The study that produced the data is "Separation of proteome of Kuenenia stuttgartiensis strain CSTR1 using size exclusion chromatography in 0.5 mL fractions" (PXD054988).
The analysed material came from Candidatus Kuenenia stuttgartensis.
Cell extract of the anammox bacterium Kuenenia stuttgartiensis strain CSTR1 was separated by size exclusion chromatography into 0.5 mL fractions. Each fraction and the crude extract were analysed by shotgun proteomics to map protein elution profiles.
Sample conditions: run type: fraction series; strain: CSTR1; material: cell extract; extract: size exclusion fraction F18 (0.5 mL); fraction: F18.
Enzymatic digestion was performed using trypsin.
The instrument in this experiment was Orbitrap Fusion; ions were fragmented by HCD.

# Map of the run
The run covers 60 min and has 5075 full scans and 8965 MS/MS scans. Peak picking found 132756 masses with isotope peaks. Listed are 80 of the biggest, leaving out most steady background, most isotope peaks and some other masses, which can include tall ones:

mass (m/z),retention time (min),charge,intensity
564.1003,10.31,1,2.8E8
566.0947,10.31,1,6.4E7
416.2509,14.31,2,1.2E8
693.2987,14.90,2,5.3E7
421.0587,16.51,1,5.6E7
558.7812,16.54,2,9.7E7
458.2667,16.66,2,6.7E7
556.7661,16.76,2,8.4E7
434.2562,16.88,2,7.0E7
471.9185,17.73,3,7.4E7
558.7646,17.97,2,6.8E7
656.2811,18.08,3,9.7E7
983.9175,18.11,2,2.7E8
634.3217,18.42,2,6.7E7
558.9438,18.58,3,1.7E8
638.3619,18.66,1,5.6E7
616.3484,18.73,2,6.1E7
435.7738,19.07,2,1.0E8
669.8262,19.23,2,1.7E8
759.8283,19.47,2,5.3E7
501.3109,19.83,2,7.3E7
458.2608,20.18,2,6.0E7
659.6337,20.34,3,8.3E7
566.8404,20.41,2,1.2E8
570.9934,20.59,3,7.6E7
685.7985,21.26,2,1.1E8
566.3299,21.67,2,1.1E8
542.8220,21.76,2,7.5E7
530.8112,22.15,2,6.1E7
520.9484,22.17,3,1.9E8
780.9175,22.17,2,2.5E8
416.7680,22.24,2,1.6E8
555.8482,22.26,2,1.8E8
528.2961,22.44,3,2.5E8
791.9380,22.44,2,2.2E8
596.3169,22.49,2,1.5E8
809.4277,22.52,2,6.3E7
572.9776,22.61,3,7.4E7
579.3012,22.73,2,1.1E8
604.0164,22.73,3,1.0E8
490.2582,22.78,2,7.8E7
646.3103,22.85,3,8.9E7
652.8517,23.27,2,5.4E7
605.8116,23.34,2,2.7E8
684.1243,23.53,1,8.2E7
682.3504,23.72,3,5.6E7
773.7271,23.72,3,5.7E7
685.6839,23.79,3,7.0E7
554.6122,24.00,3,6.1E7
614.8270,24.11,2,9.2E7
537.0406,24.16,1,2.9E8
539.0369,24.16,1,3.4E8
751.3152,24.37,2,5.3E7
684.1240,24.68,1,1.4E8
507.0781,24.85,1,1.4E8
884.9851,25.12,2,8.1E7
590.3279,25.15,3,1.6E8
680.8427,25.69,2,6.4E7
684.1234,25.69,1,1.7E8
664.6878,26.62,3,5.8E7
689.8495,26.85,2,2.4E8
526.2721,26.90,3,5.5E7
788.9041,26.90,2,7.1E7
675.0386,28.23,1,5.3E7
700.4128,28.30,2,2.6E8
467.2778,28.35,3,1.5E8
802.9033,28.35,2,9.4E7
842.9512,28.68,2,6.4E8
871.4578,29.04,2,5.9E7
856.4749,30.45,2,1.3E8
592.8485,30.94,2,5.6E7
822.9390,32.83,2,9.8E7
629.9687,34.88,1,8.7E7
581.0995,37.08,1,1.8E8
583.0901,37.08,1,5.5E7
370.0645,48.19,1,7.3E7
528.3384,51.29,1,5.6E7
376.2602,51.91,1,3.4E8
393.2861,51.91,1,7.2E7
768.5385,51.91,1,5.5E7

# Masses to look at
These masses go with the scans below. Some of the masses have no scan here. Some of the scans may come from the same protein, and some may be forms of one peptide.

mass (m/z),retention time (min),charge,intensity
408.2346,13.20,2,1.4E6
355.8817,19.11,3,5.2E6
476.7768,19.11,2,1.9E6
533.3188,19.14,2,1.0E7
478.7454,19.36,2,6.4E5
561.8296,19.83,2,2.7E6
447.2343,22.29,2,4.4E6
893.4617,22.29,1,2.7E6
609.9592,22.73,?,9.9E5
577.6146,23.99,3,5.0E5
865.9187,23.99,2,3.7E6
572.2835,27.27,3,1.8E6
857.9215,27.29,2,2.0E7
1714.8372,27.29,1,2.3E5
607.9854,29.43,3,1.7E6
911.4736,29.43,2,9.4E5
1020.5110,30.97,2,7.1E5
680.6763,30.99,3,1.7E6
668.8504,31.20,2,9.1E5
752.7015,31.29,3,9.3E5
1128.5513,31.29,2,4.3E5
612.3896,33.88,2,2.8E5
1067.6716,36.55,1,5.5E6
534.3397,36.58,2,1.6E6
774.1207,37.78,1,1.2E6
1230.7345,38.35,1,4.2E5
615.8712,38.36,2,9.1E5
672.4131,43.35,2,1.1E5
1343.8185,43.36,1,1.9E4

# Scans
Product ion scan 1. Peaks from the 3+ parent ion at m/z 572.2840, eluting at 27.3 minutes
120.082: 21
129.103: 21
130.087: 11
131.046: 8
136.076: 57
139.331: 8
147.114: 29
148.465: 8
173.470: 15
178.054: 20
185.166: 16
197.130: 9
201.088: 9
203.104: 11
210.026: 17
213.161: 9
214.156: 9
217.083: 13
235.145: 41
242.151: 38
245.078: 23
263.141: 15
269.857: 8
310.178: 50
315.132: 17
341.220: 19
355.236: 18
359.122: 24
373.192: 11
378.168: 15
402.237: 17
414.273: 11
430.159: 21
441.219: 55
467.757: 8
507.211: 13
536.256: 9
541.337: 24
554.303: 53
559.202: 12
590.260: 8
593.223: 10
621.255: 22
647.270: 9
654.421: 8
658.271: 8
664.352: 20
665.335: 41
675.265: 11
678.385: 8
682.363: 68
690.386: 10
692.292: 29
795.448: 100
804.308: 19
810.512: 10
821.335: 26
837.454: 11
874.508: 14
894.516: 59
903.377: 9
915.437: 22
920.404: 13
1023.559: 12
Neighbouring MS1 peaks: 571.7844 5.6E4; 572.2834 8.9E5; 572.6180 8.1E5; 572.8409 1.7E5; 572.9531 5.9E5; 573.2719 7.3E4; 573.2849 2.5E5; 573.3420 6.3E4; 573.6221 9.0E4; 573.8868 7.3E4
Hits:
1) YVDENAEVIQIMYK (0.99)
From: Hemerythrin HHE cation binding domain protein (KsCSTR_40340, Q1Q7N9, Kuenenia stuttgartiensis)
Peak labels: 147.114 = y1, 310.178 = y2, 441.219 = y3, 554.303 = y4, 682.363 = y5, 795.448 = y6, 894.516 = y7, 1023.559 = y8, 263.141 = b2, 378.168 = b3, 507.211 = b4, 621.255 = b5, 692.292 = b6, 821.335 = b7, 920.404 = b8, 129.103 = y1-H2O, 130.087 = y1-NH3, 665.335 = y5-NH3, 675.265 = b6-NH3, 804.308 = b7-NH3, 903.377 = b8-NH3, 235.145 = a2, 185.166 = internal-VI-CO, 201.088 = internal-AE, 213.161 = internal-VI, 214.156 = internal-IQ-CO, 217.083 = internal-DE-CO, 242.151 = internal-IQ, 245.078 = internal-DE, 315.132 = internal-ENA, 341.220 = internal-VIQ, 355.236 = internal-IQI, 359.122 = internal-DEN, 373.192 = internal-QIM, 430.159 = internal-DENA, 536.256 = internal-QIMY, 136.076 = imm. Y

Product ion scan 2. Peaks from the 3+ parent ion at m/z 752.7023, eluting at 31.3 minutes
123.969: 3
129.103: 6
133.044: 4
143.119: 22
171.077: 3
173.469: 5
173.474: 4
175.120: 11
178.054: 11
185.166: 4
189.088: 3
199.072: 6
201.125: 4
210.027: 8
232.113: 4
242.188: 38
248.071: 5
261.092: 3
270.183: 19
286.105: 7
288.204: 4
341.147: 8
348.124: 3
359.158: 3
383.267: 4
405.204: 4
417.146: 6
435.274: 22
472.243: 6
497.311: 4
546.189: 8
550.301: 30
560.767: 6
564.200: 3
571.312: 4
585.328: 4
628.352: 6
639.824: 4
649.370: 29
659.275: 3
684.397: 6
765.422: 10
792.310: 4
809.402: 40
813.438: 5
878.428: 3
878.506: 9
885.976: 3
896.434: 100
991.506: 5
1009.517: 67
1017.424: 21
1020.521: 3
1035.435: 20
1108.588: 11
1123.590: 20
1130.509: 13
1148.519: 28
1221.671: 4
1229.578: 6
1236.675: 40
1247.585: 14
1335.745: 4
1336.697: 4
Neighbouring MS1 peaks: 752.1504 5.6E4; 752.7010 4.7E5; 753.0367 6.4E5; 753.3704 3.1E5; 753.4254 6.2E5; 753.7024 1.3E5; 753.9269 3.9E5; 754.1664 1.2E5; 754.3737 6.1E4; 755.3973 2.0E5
Hits:
1) ESSMELDKDLVLSC(+57.02)VDFIR (0.99)
From: Hemerythrin HHE cation binding domain protein (KsCSTR_40340, Q1Q7N9, Kuenenia stuttgartiensis)
Peak labels: 175.120 = y1, 288.204 = y2, 435.274 = y3, 550.301 = y4, 649.370 = y5, 809.402 = y6, 405.204 = y6²⁺, 896.434 = y7, 1009.517 = y8, 1108.588 = y9, 1221.671 = y10, 1336.697 = y11, 1020.521 = y17²⁺, 564.200 = b5, 792.310 = b7, 1035.435 = b9, 1148.519 = b10, 1247.585 = b11, 878.428 = y7-H2O, 991.506 = y8-H2O, 199.072 = b2-H2O, 286.105 = b3-H2O, 417.146 = b4-H2O, 546.189 = b5-H2O, 659.275 = b6-H2O, 1017.424 = b9-H2O, 1130.509 = b10-H2O, 1229.578 = b11-H2O, 189.088 = a2, 201.125 = internal-LS, 248.071 = internal-SC(+57.02), 261.092 = internal-ME, 348.124 = internal-SME, 359.158 = internal-DKD, 472.243 = internal-LDKD, 133.044 = imm. C(cam)

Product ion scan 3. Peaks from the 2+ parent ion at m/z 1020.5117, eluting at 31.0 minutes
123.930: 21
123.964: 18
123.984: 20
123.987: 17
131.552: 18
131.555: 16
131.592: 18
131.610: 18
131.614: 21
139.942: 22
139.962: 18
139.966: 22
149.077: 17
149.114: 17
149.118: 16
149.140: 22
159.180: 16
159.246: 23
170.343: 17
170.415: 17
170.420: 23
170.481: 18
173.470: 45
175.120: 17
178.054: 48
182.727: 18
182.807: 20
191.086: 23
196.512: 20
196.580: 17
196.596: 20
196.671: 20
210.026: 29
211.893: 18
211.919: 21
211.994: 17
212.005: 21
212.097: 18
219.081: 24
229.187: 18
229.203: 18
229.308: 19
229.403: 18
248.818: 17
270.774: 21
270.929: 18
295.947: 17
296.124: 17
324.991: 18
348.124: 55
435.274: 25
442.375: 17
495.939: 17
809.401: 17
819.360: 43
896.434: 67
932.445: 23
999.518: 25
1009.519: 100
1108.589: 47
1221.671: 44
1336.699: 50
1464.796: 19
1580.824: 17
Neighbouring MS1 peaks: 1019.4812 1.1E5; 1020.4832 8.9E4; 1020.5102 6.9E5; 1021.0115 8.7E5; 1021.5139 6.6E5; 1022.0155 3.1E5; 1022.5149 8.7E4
Against scan 2, the neutral mass is about 216.08 Da lighter. The peaks in common include that scan's y1, y3, y6, y7, y8, y9, y10 and y11. Shifted by that mass: scan 2's b5 to 348.124 (b3 here), b9 to 819.360 (b7 here), b10 to 932.445 (b8 here).
Hits:
1) SMELDKDLVLSC(+57.02)VDFIR (0.99)
From: Hemerythrin HHE cation binding domain protein (KsCSTR_40340, Q1Q7N9, Kuenenia stuttgartiensis)
Peak labels: 175.120 = y1, 435.274 = y3, 809.401 = y6, 896.434 = y7, 1009.519 = y8, 1108.589 = y9, 1221.671 = y10, 1336.699 = y11, 1464.796 = y12, 219.081 = b2, 348.124 = b3, 819.360 = b7, 932.445 = b8, 191.086 = a2

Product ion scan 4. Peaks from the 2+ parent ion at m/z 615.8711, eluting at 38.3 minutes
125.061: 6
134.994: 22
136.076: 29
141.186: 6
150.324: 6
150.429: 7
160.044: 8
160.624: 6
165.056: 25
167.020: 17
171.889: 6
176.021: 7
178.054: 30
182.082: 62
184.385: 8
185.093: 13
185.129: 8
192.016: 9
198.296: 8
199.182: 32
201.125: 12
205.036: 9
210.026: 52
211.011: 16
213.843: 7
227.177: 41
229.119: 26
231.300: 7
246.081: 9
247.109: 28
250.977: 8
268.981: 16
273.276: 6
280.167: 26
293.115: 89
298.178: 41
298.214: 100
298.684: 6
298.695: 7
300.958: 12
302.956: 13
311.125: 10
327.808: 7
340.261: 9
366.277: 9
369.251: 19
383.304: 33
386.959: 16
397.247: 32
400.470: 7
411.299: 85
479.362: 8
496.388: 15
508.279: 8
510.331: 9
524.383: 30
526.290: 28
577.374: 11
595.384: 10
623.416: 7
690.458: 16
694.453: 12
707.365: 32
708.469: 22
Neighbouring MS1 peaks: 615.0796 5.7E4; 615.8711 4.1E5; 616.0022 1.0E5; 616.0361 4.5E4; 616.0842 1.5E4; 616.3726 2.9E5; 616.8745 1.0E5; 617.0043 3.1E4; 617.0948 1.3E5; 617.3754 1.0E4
Hits:
1) LLALIPSIVEY (0.99)
From: Hemerythrin HHE cation binding domain protein (KsCSTR_40340, Q1Q7N9, Kuenenia stuttgartiensis)
Peak labels: 182.082 = y1, 311.125 = y2, 707.365 = y6, 227.177 = b2, 298.214 = b3, 411.299 = b4, 524.383 = b5, 708.469 = b7, 293.115 = y2-H2O, 690.458 = b7-H2O, 199.182 = a2, 383.304 = a4, 496.388 = a5, 185.093 = internal-PS, 185.129 = internal-LA, 201.125 = internal-SI, 229.119 = internal-VE, 280.167 = internal-IPS-H2O, 298.178 = internal-IPS, 397.247 = internal-PSIV, 526.290 = internal-PSIVE, 136.076 = imm. Y

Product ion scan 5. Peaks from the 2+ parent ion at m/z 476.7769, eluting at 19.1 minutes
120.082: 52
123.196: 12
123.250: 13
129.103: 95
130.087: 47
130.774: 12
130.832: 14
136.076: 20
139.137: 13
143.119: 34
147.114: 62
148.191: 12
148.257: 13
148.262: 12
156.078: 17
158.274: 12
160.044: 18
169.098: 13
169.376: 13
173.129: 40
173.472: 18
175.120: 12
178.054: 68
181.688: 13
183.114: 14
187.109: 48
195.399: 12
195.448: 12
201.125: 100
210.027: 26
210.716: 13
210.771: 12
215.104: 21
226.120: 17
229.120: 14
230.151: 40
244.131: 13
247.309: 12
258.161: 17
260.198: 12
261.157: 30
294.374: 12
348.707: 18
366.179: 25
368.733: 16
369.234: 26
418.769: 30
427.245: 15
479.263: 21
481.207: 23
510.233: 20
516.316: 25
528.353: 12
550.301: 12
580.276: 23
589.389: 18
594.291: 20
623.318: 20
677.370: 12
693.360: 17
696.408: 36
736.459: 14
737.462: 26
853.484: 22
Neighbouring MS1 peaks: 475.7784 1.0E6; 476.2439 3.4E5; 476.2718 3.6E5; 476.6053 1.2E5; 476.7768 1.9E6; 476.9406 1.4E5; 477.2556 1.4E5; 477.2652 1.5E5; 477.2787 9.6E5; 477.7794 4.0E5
Hits:
1) VDEHVLIK (0.99)
From: Hemerythrin HHE cation binding domain protein (KsCSTR_40340, Q1Q7N9, Kuenenia stuttgartiensis)
Peak labels: 147.114 = y1, 260.198 = y2, 853.484 = y7, 427.245 = y7²⁺, 215.104 = b2, 481.207 = b4, 580.276 = b5, 693.360 = b6, 129.103 = y1-H2O, 130.087 = y1-NH3, 187.109 = a2

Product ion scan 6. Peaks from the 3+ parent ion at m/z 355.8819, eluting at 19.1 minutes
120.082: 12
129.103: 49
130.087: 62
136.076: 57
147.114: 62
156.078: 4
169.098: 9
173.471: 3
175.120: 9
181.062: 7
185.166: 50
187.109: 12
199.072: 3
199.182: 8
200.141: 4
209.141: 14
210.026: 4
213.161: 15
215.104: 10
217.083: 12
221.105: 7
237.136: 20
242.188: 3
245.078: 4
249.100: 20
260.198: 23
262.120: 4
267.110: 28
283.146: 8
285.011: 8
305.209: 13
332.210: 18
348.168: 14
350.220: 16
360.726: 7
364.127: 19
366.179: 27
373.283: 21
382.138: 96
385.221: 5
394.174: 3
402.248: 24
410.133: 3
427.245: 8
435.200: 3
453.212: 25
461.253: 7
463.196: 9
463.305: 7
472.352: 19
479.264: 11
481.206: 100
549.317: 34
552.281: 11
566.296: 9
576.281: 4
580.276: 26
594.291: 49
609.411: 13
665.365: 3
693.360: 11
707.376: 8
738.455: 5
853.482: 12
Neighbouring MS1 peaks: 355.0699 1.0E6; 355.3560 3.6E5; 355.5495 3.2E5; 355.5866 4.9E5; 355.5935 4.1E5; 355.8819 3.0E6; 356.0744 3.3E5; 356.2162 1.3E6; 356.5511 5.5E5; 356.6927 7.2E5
Relative to scan 5, this peptide measures about 113.08 Da heavier. The two peak together, so the shorter may have broken off the longer in the ion source. The peaks in common include scan 5's y1, y2, y7 and y7²⁺. Shifted by that mass: that scan's b4 to 594.291 (b5 here), b5 to 693.360 (b6 here).
Hits:
1) LVDEHVLIK (0.99)
From: Hemerythrin HHE cation binding domain protein (KsCSTR_40340, Q1Q7N9, Kuenenia stuttgartiensis)
Peak labels: 147.114 = y1, 260.198 = y2, 373.283 = y3, 472.352 = y4, 609.411 = y5, 305.209 = y5²⁺, 738.455 = y6, 853.482 = y7, 427.245 = y7²⁺, 213.161 = b2, 594.291 = b5, 693.360 = b6, 129.103 = y1-H2O, 130.087 = y1-NH3, 242.188 = y2-H2O, 360.726 = y6-H2O²⁺, 576.281 = b5-H2O, 185.166 = a2, 566.296 = a5, 665.365 = a6, 348.168 = internal-EHV-H2O, 350.220 = internal-HVL, 364.127 = internal-DEH-H2O, 366.179 = internal-EHV, 382.138 = internal-DEH, 463.305 = internal-HVLI, 479.264 = internal-EHVL, 481.206 = internal-VDEH

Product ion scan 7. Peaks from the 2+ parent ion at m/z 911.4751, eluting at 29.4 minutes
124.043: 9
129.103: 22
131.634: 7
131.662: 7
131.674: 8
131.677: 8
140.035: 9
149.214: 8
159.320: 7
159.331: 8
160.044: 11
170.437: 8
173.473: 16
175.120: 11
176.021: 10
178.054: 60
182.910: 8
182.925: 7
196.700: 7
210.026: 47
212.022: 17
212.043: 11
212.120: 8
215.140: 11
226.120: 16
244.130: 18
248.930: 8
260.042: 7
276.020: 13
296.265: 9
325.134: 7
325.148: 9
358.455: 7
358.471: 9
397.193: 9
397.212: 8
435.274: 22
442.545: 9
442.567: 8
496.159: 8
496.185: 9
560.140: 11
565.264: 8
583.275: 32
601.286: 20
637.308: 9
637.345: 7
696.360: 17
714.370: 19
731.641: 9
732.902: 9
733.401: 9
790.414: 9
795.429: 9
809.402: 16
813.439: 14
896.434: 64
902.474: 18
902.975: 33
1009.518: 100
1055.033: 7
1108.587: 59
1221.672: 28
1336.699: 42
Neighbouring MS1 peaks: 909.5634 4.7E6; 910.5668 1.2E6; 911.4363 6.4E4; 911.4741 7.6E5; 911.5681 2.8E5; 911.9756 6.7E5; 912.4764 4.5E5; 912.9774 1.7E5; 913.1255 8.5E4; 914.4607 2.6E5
Against scan 3, this peptide measures about 218.07 Da lighter. Shared peaks include scan 3's y1, y3, y6, y7, y8, y9, y10 and y11. Shifted by that mass: that scan's b7 to 601.286 (b5 here), b8 to 714.370 (b6 here).
Hits:
1) ELDKDLVLSC(+57.02)VDFIR (0.99)
From: Hemerythrin HHE cation binding domain protein (KsCSTR_40340, Q1Q7N9, Kuenenia stuttgartiensis)
Peak labels: 175.120 = y1, 435.274 = y3, 809.402 = y6, 896.434 = y7, 1009.518 = y8, 1108.587 = y9, 1221.672 = y10, 1336.699 = y11, 732.902 = y12²⁺, 790.414 = y13²⁺, 601.286 = b5, 714.370 = b6, 813.439 = b7, 583.275 = b5-H2O, 696.360 = b6-H2O, 795.429 = b7-H2O, 215.140 = a2, 902.474 = precursor-H2O²⁺, 244.130 = internal-DK, 733.401 = y12²⁺ M+1, 902.975 = precursor-H2O²⁺ M+1

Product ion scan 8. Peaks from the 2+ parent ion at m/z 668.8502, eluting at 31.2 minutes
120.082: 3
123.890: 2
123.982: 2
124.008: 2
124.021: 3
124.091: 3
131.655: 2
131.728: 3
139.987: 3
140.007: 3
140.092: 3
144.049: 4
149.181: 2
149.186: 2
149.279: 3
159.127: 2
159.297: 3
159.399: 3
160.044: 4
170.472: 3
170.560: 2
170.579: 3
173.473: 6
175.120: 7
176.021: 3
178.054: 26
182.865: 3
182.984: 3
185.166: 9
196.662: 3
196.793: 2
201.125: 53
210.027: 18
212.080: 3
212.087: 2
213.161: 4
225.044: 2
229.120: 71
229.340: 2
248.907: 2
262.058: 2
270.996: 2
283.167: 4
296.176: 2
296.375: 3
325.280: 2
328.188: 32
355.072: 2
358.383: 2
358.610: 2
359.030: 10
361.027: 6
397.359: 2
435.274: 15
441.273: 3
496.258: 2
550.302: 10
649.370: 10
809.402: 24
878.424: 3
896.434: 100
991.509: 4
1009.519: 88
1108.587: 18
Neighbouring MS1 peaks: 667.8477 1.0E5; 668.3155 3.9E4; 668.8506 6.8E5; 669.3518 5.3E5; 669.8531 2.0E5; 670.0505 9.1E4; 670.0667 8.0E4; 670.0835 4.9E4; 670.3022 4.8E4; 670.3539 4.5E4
Against scan 7, this peptide measures about 485.25 Da lighter. The peaks in common include that scan's y1, y3, y6, y7, y8 and y9. Shifted by that mass: scan 7's b6 to 229.120 (b2 here), b7 to 328.188 (b3 here).
Hits:
1) DLVLSC(+57.02)VDFIR (0.99)
From: Hemerythrin HHE cation binding domain protein (KsCSTR_40340, Q1Q7N9, Kuenenia stuttgartiensis)
Peak labels: 175.120 = y1, 435.274 = y3, 550.302 = y4, 649.370 = y5, 809.402 = y6, 896.434 = y7, 1009.519 = y8, 1108.587 = y9, 229.120 = b2, 328.188 = b3, 441.273 = b4, 878.424 = y7-H2O, 991.509 = y8-H2O, 496.258 = y8-H2O²⁺, 201.125 = a2, 185.166 = internal-LV-CO, 213.161 = internal-LV, 120.082 = imm. F

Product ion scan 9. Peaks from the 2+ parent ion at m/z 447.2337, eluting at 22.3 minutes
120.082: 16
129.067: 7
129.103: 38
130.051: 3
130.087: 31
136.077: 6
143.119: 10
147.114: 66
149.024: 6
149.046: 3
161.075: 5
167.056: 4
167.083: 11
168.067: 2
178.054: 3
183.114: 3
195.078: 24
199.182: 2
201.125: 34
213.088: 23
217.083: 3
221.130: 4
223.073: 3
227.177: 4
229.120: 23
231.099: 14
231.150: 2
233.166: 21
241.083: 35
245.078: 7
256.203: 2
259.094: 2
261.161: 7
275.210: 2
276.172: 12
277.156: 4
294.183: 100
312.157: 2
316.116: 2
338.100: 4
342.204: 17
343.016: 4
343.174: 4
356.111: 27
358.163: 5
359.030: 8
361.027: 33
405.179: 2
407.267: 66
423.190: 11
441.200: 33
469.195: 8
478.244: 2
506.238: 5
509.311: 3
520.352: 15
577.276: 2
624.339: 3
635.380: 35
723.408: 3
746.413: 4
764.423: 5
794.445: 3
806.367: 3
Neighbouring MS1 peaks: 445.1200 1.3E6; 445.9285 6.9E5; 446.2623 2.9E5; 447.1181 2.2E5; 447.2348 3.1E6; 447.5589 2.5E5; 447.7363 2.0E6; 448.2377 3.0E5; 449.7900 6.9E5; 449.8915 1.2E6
Hits:
1) EEDILFK (0.99)
From: Hemerythrin HHE cation binding domain protein (KsCSTR_40340, Q1Q7N9, Kuenenia stuttgartiensis)
Peak labels: 147.114 = y1, 294.183 = y2, 407.267 = y3, 520.352 = y4, 635.380 = y5, 764.423 = y6, 259.094 = b2, 129.103 = y1-H2O, 130.087 = y1-NH3, 276.172 = y2-H2O, 277.156 = y2-NH3, 746.413 = y6-H2O, 241.083 = b2-H2O, 356.111 = b3-H2O, 469.195 = b4-H2O, 231.099 = a2, 199.182 = internal-IL-CO, 201.125 = internal-DI-CO, 217.083 = internal-ED-CO, 227.177 = internal-IL, 229.120 = internal-DI, 233.166 = internal-LF-CO, 245.078 = internal-ED, 261.161 = internal-LF, 342.204 = internal-DIL, 358.163 = internal-EDI, 120.082 = imm. F

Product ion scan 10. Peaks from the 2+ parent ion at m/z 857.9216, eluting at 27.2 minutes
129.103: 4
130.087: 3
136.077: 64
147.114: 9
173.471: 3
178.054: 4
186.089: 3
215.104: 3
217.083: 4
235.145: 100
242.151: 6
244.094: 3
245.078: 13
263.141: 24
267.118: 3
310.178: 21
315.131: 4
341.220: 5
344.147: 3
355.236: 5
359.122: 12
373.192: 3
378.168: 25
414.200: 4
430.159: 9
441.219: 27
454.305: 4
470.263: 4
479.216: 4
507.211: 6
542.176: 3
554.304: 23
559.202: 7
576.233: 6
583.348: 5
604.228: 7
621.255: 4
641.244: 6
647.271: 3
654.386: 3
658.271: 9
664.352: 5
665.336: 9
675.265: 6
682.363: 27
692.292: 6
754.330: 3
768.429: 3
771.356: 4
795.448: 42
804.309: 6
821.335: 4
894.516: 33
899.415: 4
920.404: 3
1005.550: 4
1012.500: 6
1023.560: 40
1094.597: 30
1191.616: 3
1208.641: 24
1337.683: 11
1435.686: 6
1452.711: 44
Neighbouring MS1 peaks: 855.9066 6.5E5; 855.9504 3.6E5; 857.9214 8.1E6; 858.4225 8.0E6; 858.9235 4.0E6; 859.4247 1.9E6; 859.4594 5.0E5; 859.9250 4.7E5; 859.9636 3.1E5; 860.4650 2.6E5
Same neutral mass as scan 1, in a different charge state and at about the same time. The peaks in common include that scan's y1, y2, y3, y4, y5, y6, y7 and y8.
Hits:
1) YVDENAEVIQIMYK (0.99)
From: Hemerythrin HHE cation binding domain protein (KsCSTR_40340, Q1Q7N9, Kuenenia stuttgartiensis)
Peak labels: 147.114 = y1, 310.178 = y2, 441.219 = y3, 554.304 = y4, 682.363 = y5, 795.448 = y6, 894.516 = y7, 1023.560 = y8, 1094.597 = y9, 1208.641 = y10, 1337.683 = y11, 1452.711 = y12, 263.141 = b2, 378.168 = b3, 507.211 = b4, 621.255 = b5, 692.292 = b6, 821.335 = b7, 920.404 = b8, 129.103 = y1-H2O, 130.087 = y1-NH3, 665.336 = y5-NH3, 1005.550 = y8-H2O, 1191.616 = y10-NH3, 1435.686 = y12-NH3, 604.228 = b5-NH3, 675.265 = b6-NH3, 804.309 = b7-NH3, 235.145 = a2, 479.216 = a4, 186.089 = internal-NA, 215.104 = internal-VD, 217.083 = internal-DE-CO, 242.151 = internal-IQ, 244.094 = internal-EN, 245.078 = internal-DE, 315.131 = internal-ENA, 341.220 = internal-VIQ, 344.147 = internal-VDE, 355.236 = internal-IQI, 359.122 = internal-DEN, 373.192 = internal-QIM, 414.200 = internal-NAEV, 430.159 = internal-DENA, 454.305 = internal-VIQI, 470.263 = internal-EVIQ, 136.077 = imm. Y

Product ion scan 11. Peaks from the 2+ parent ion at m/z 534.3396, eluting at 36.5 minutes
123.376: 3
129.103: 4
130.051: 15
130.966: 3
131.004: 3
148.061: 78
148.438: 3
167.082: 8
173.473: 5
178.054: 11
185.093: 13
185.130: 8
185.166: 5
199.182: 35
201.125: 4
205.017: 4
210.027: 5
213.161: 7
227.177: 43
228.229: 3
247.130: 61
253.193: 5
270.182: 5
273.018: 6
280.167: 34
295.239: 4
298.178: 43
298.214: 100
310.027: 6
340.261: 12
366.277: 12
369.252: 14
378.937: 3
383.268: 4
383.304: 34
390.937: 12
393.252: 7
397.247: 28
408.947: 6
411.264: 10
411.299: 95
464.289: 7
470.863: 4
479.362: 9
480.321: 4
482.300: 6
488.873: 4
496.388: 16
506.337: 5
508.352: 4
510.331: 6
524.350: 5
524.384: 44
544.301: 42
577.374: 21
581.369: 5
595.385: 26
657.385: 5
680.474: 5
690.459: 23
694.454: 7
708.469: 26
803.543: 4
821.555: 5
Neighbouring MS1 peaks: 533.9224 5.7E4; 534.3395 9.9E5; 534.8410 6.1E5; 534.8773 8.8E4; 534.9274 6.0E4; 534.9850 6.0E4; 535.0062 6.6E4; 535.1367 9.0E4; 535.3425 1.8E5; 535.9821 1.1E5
Relative to scan 4, this peptide measures about 163.06 Da lighter. Recurring here: that scan's b2, b3, b4, b5 and b7. Shifted by that mass: scan 4's y2 to 148.061 (y1 here), y6 to 544.301 (y5 here).
Hits:
1) LLALIPSIVE (0.99)
From: Hemerythrin HHE cation binding domain protein (KsCSTR_40340, Q1Q7N9, Kuenenia stuttgartiensis)
Peak labels: 148.061 = y1, 247.130 = y2, 544.301 = y5, 657.385 = y6, 227.177 = b2, 298.214 = b3, 411.299 = b4, 524.384 = b5, 708.469 = b7, 821.555 = b8, 130.051 = y1-H2O, 690.459 = b7-H2O, 803.543 = b8-H2O, 199.182 = a2, 383.304 = a4, 496.388 = a5, 680.474 = a7, 167.082 = internal-PS-H2O, 185.093 = internal-PS, 185.130 = internal-LA, 185.166 = internal-IV-CO, 201.125 = internal-SI, 213.161 = internal-IV, 280.167 = internal-IPS-H2O, 298.178 = internal-IPS, 397.247 = internal-PSIV, 411.264 = internal-LIPS

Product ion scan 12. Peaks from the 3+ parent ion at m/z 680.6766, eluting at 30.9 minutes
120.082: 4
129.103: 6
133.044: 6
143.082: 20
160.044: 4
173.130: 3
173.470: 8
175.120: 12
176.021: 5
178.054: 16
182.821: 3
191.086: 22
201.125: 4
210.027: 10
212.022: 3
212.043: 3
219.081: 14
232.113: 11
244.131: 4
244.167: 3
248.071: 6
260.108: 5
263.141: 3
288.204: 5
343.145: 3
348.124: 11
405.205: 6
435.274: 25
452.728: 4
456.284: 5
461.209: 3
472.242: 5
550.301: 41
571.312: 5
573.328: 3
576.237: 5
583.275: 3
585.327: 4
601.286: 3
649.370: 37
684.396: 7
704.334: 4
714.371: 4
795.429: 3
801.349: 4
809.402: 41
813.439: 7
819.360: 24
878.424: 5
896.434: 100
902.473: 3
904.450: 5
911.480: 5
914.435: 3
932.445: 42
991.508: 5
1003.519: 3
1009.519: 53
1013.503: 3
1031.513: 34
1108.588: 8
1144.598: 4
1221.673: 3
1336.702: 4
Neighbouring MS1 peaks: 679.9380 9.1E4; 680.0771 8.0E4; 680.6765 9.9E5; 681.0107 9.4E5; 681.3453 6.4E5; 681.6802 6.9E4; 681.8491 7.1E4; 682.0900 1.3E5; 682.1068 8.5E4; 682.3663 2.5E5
The same neutral mass as scan 3, at another charge and at about the same time. The peaks in common include scan 3's y1, y3, y6, y7, y8, y9, y10 and y11.
Hits:
1) SMELDKDLVLSC(+57.02)VDFIR (0.99)
From: Hemerythrin HHE cation binding domain protein (KsCSTR_40340, Q1Q7N9, Kuenenia stuttgartiensis)
Peak labels: 175.120 = y1, 288.204 = y2, 435.274 = y3, 550.301 = y4, 649.370 = y5, 809.402 = y6, 405.205 = y6²⁺, 896.434 = y7, 1009.519 = y8, 1108.588 = y9, 1221.673 = y10, 1336.702 = y11, 911.480 = y15²⁺, 219.081 = b2, 348.124 = b3, 461.209 = b4, 576.237 = b5, 704.334 = b6, 819.360 = b7, 932.445 = b8, 1031.513 = b9, 1144.598 = b10, 878.424 = y7-H2O, 991.508 = y8-H2O, 902.473 = y15-H2O²⁺, 801.349 = b7-H2O, 914.435 = b8-H2O, 1013.503 = b9-H2O, 191.086 = a2, 904.450 = a8, 1003.519 = a9, 173.130 = internal-LS-CO, 201.125 = internal-LS, 232.113 = internal-C(+57.02)V-CO, 244.131 = internal-DK, 248.071 = internal-SC(+57.02), 260.108 = internal-C(+57.02)V, 456.284 = internal-KDLV, 472.242 = internal-LDKD, 120.082 = imm. F, 133.044 = imm. C(cam)

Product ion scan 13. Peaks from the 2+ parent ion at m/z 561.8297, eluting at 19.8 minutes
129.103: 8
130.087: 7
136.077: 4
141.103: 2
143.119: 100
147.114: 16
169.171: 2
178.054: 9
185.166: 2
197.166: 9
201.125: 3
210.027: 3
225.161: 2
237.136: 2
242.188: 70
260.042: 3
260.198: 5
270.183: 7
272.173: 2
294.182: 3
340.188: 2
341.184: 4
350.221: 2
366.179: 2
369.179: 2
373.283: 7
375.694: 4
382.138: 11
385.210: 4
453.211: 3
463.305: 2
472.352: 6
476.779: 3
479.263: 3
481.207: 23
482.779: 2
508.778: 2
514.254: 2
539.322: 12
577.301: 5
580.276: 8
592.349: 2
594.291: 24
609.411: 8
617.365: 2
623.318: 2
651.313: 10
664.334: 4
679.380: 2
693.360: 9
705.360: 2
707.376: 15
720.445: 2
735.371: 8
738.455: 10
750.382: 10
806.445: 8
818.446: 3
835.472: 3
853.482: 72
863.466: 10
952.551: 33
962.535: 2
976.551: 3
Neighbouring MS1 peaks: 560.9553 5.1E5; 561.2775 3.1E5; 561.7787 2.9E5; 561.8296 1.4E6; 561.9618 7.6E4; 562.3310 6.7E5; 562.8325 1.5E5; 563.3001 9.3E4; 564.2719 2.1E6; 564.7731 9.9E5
Against scan 6, the neutral mass is about 57.02 Da heavier. Shared peaks include scan 6's y1, y2, y3, y4, y5, y6 and y7. Shifted by that mass: scan 6's b2 to 270.183, b5 to 651.313, b6 to 750.382.
Hits:
1) (+57.02)-LVDEHVLIK (0.85)
From: Hemerythrin HHE cation binding domain protein (KsCSTR_40340, Q1Q7N9, Kuenenia stuttgartiensis)
Peak labels: 147.114 = y1, 260.198 = y2, 373.283 = y3, 472.352 = y4, 609.411 = y5, 738.455 = y6, 853.482 = y7, 952.551 = y8, 476.779 = y8²⁺, 270.183 = b2, 385.210 = b3, 514.254 = b4, 651.313 = b5, 750.382 = b6, 375.694 = b6²⁺, 863.466 = b7, 976.551 = b8, 129.103 = y1-H2O, 130.087 = y1-NH3, 720.445 = y6-H2O, 835.472 = y7-H2O, 143.119 = a1, 242.188 = a2, 623.318 = a5, 237.136 = internal-HV, 350.221 = internal-HVL, 366.179 = internal-EHV, 382.138 = internal-DEH, 463.305 = internal-HVLI, 479.263 = internal-EHVL, 481.207 = internal-VDEH

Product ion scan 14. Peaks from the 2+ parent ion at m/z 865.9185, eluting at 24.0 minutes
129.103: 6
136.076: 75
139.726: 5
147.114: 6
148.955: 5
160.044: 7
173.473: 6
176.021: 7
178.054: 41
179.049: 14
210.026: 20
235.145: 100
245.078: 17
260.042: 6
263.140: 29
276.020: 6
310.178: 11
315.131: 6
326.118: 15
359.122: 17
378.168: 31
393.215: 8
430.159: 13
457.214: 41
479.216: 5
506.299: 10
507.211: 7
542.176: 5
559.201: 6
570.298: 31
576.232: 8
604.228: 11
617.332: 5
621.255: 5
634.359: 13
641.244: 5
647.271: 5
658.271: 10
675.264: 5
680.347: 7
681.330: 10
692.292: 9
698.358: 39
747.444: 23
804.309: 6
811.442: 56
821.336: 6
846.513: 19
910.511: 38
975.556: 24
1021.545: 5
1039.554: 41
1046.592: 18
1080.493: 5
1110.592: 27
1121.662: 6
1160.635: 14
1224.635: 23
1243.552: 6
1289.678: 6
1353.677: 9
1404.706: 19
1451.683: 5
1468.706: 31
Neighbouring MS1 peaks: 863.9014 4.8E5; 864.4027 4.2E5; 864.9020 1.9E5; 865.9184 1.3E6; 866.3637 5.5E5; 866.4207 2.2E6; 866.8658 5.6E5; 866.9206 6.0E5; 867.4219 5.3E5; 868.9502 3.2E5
Against scan 1, this peptide measures about 15.99 Da heavier. Recurring here: scan 1's b2, b3, b4, b5, b6, b7, y1 and y2. Moved by the same mass: scan 1's y3 to 457.214, y4 to 570.298, y5 to 698.358, y6 to 811.442, y7 to 910.511.
Hits:
1) YVDENAEVIQIM(+15.99)YK (0.99)
From: Hemerythrin HHE cation binding domain protein (KsCSTR_40340, Q1Q7N9, Kuenenia stuttgartiensis)
Peak labels: 147.114 = y1, 310.178 = y2, 457.214 = y3, 570.298 = y4, 698.358 = y5, 811.442 = y6, 910.511 = y7, 1039.554 = y8, 1110.592 = y9, 1224.635 = y10, 1353.677 = y11, 1468.706 = y12, 263.140 = b2, 378.168 = b3, 507.211 = b4, 621.255 = b5, 692.292 = b6, 821.336 = b7, 129.103 = y1-H2O, 393.215 = y3-CH4SO, 506.299 = y4-CH4SO, 634.359 = y5-CH4SO, 681.330 = y5-NH3, 747.444 = y6-CH4SO, 846.513 = y7-CH4SO, 975.556 = y8-CH4SO, 1021.545 = y8-H2O, 1046.592 = y9-CH4SO, 1160.635 = y10-CH4SO, 1289.678 = y11-CH4SO, 1404.706 = y12-CH4SO, 1451.683 = y12-NH3, 604.228 = b5-NH3, 675.264 = b6-NH3, 804.309 = b7-NH3, 235.145 = a2, 479.216 = a4, 245.078 = internal-DE, 315.131 = internal-ENA, 359.122 = internal-DEN, 430.159 = internal-DENA, 136.076 = imm. Y

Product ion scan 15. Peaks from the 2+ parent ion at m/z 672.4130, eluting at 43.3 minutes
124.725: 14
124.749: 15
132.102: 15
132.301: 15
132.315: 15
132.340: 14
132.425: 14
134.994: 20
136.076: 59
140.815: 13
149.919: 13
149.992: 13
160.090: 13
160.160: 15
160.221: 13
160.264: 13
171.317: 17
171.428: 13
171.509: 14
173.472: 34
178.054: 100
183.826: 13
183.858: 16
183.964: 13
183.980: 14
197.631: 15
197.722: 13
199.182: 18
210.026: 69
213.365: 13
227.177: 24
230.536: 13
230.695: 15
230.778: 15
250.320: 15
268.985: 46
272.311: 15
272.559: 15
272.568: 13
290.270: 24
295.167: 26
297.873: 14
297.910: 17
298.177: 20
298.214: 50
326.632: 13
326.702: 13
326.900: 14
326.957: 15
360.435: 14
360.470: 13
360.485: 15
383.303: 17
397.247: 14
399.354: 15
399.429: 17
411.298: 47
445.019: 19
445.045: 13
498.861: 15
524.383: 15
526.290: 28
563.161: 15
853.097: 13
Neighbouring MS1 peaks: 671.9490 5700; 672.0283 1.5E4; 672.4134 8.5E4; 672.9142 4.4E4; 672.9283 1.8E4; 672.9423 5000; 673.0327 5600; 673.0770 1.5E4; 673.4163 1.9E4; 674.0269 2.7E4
Relative to scan 4, this peptide measures about 113.08 Da heavier. Shared peaks include scan 4's b2, b3, b4 and b5. Moved by the same mass: scan 4's y1 to 295.167 (y2 here).
Hits:
1) LLALIPSIVEYI (0.99)
From: Hemerythrin HHE cation binding domain protein (KsCSTR_40340, Q1Q7N9, Kuenenia stuttgartiensis)
Peak labels: 132.102 = y1, 295.167 = y2, 227.177 = b2, 298.214 = b3, 411.298 = b4, 524.383 = b5, 199.182 = a2, 383.303 = a4, 136.076 = imm. Y

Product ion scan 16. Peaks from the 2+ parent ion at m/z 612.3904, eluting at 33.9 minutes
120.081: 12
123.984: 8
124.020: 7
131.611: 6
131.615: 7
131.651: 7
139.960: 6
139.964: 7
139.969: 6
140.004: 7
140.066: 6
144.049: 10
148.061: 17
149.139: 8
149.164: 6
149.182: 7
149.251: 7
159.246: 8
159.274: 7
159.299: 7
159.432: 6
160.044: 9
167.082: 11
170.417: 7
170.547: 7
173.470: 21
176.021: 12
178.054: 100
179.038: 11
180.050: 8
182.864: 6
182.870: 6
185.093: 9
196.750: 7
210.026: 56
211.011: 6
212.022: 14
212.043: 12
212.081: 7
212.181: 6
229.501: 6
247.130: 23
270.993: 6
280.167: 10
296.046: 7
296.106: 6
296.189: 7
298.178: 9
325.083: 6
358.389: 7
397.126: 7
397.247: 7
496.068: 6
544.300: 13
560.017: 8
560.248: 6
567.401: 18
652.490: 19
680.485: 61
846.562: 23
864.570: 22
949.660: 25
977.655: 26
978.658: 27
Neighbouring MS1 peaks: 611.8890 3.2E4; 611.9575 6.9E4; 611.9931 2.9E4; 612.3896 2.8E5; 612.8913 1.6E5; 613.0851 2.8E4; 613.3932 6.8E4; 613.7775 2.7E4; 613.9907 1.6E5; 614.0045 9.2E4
Relative to scan 11, this peptide measures about 156.10 Da heavier. Recurring here: that scan's y1, y2 and y5. Moved by the same mass: that scan's b4 to 567.401 (b5 here), b5 to 680.485 (b6 here), b7 to 864.570 (b8 here), b8 to 977.655 (b9 here).
Hits:
1) RLLALIPSIVE (0.99)
From: Hemerythrin HHE cation binding domain protein (KsCSTR_40340, Q1Q7N9, Kuenenia stuttgartiensis)
Peak labels: 148.061 = y1, 247.130 = y2, 544.300 = y5, 567.401 = b5, 680.485 = b6, 864.570 = b8, 977.655 = b9, 846.562 = b8-H2O, 652.490 = a6, 949.660 = a9, 280.167 = internal-IPS-H2O, 298.178 = internal-IPS, 397.247 = internal-PSIV, 978.658 = b9 M+1

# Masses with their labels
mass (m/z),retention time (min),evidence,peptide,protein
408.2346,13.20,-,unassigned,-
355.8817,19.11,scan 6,LVDEHVLIK,Hemerythrin HHE cation binding domain protein (Q1Q7N9)
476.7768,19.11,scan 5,VDEHVLIK,Hemerythrin HHE cation binding domain protein (Q1Q7N9)
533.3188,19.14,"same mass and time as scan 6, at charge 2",LVDEHVLIK,Hemerythrin HHE cation binding domain protein (Q1Q7N9)
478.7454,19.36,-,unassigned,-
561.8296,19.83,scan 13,(+57.02)-LVDEHVLIK,Hemerythrin HHE cation binding domain protein (Q1Q7N9)
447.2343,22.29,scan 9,EEDILFK,Hemerythrin HHE cation binding domain protein (Q1Q7N9)
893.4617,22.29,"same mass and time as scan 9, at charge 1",EEDILFK,Hemerythrin HHE cation binding domain protein (Q1Q7N9)
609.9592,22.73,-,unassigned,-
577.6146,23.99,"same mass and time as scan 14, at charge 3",YVDENAEVIQIM(+15.99)YK,Hemerythrin HHE cation binding domain protein (Q1Q7N9)
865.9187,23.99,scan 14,YVDENAEVIQIM(+15.99)YK,Hemerythrin HHE cation binding domain protein (Q1Q7N9)
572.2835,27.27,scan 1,YVDENAEVIQIMYK,Hemerythrin HHE cation binding domain protein (Q1Q7N9)
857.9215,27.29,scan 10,YVDENAEVIQIMYK,Hemerythrin HHE cation binding domain protein (Q1Q7N9)
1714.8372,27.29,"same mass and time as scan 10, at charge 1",YVDENAEVIQIMYK,Hemerythrin HHE cation binding domain protein (Q1Q7N9)
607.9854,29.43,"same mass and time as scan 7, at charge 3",ELDKDLVLSC(+57.02)VDFIR,Hemerythrin HHE cation binding domain protein (Q1Q7N9)
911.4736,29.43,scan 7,ELDKDLVLSC(+57.02)VDFIR,Hemerythrin HHE cation binding domain protein (Q1Q7N9)
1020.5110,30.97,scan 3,SMELDKDLVLSC(+57.02)VDFIR,Hemerythrin HHE cation binding domain protein (Q1Q7N9)
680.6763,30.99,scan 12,SMELDKDLVLSC(+57.02)VDFIR,Hemerythrin HHE cation binding domain protein (Q1Q7N9)
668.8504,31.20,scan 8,DLVLSC(+57.02)VDFIR,Hemerythrin HHE cation binding domain protein (Q1Q7N9)
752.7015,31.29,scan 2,ESSMELDKDLVLSC(+57.02)VDFIR,Hemerythrin HHE cation binding domain protein (Q1Q7N9)
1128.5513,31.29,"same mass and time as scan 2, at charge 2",ESSMELDKDLVLSC(+57.02)VDFIR,Hemerythrin HHE cation binding domain protein (Q1Q7N9)
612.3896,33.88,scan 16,RLLALIPSIVE,Hemerythrin HHE cation binding domain protein (Q1Q7N9)
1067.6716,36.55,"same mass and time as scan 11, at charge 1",LLALIPSIVE,Hemerythrin HHE cation binding domain protein (Q1Q7N9)
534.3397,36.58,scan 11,LLALIPSIVE,Hemerythrin HHE cation binding domain protein (Q1Q7N9)
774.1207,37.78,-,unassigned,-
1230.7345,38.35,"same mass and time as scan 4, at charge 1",LLALIPSIVEY,Hemerythrin HHE cation binding domain protein (Q1Q7N9)
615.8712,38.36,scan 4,LLALIPSIVEY,Hemerythrin HHE cation binding domain protein (Q1Q7N9)
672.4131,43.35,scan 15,LLALIPSIVEYI,Hemerythrin HHE cation binding domain protein (Q1Q7N9)
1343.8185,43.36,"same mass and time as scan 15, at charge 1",LLALIPSIVEYI,Hemerythrin HHE cation binding domain protein (Q1Q7N9)

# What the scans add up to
- Scans 1, 2, 3, 4, 5, 6, 7, 8, 9, 10, 11, 12, 13, 14, 15 and 16: 12 peptides of Hemerythrin HHE cation binding domain protein (KsCSTR_40340, Q1Q7N9, Kuenenia stuttgartiensis). These scans cover residues 96-136 and 147-167 of its 265 residues.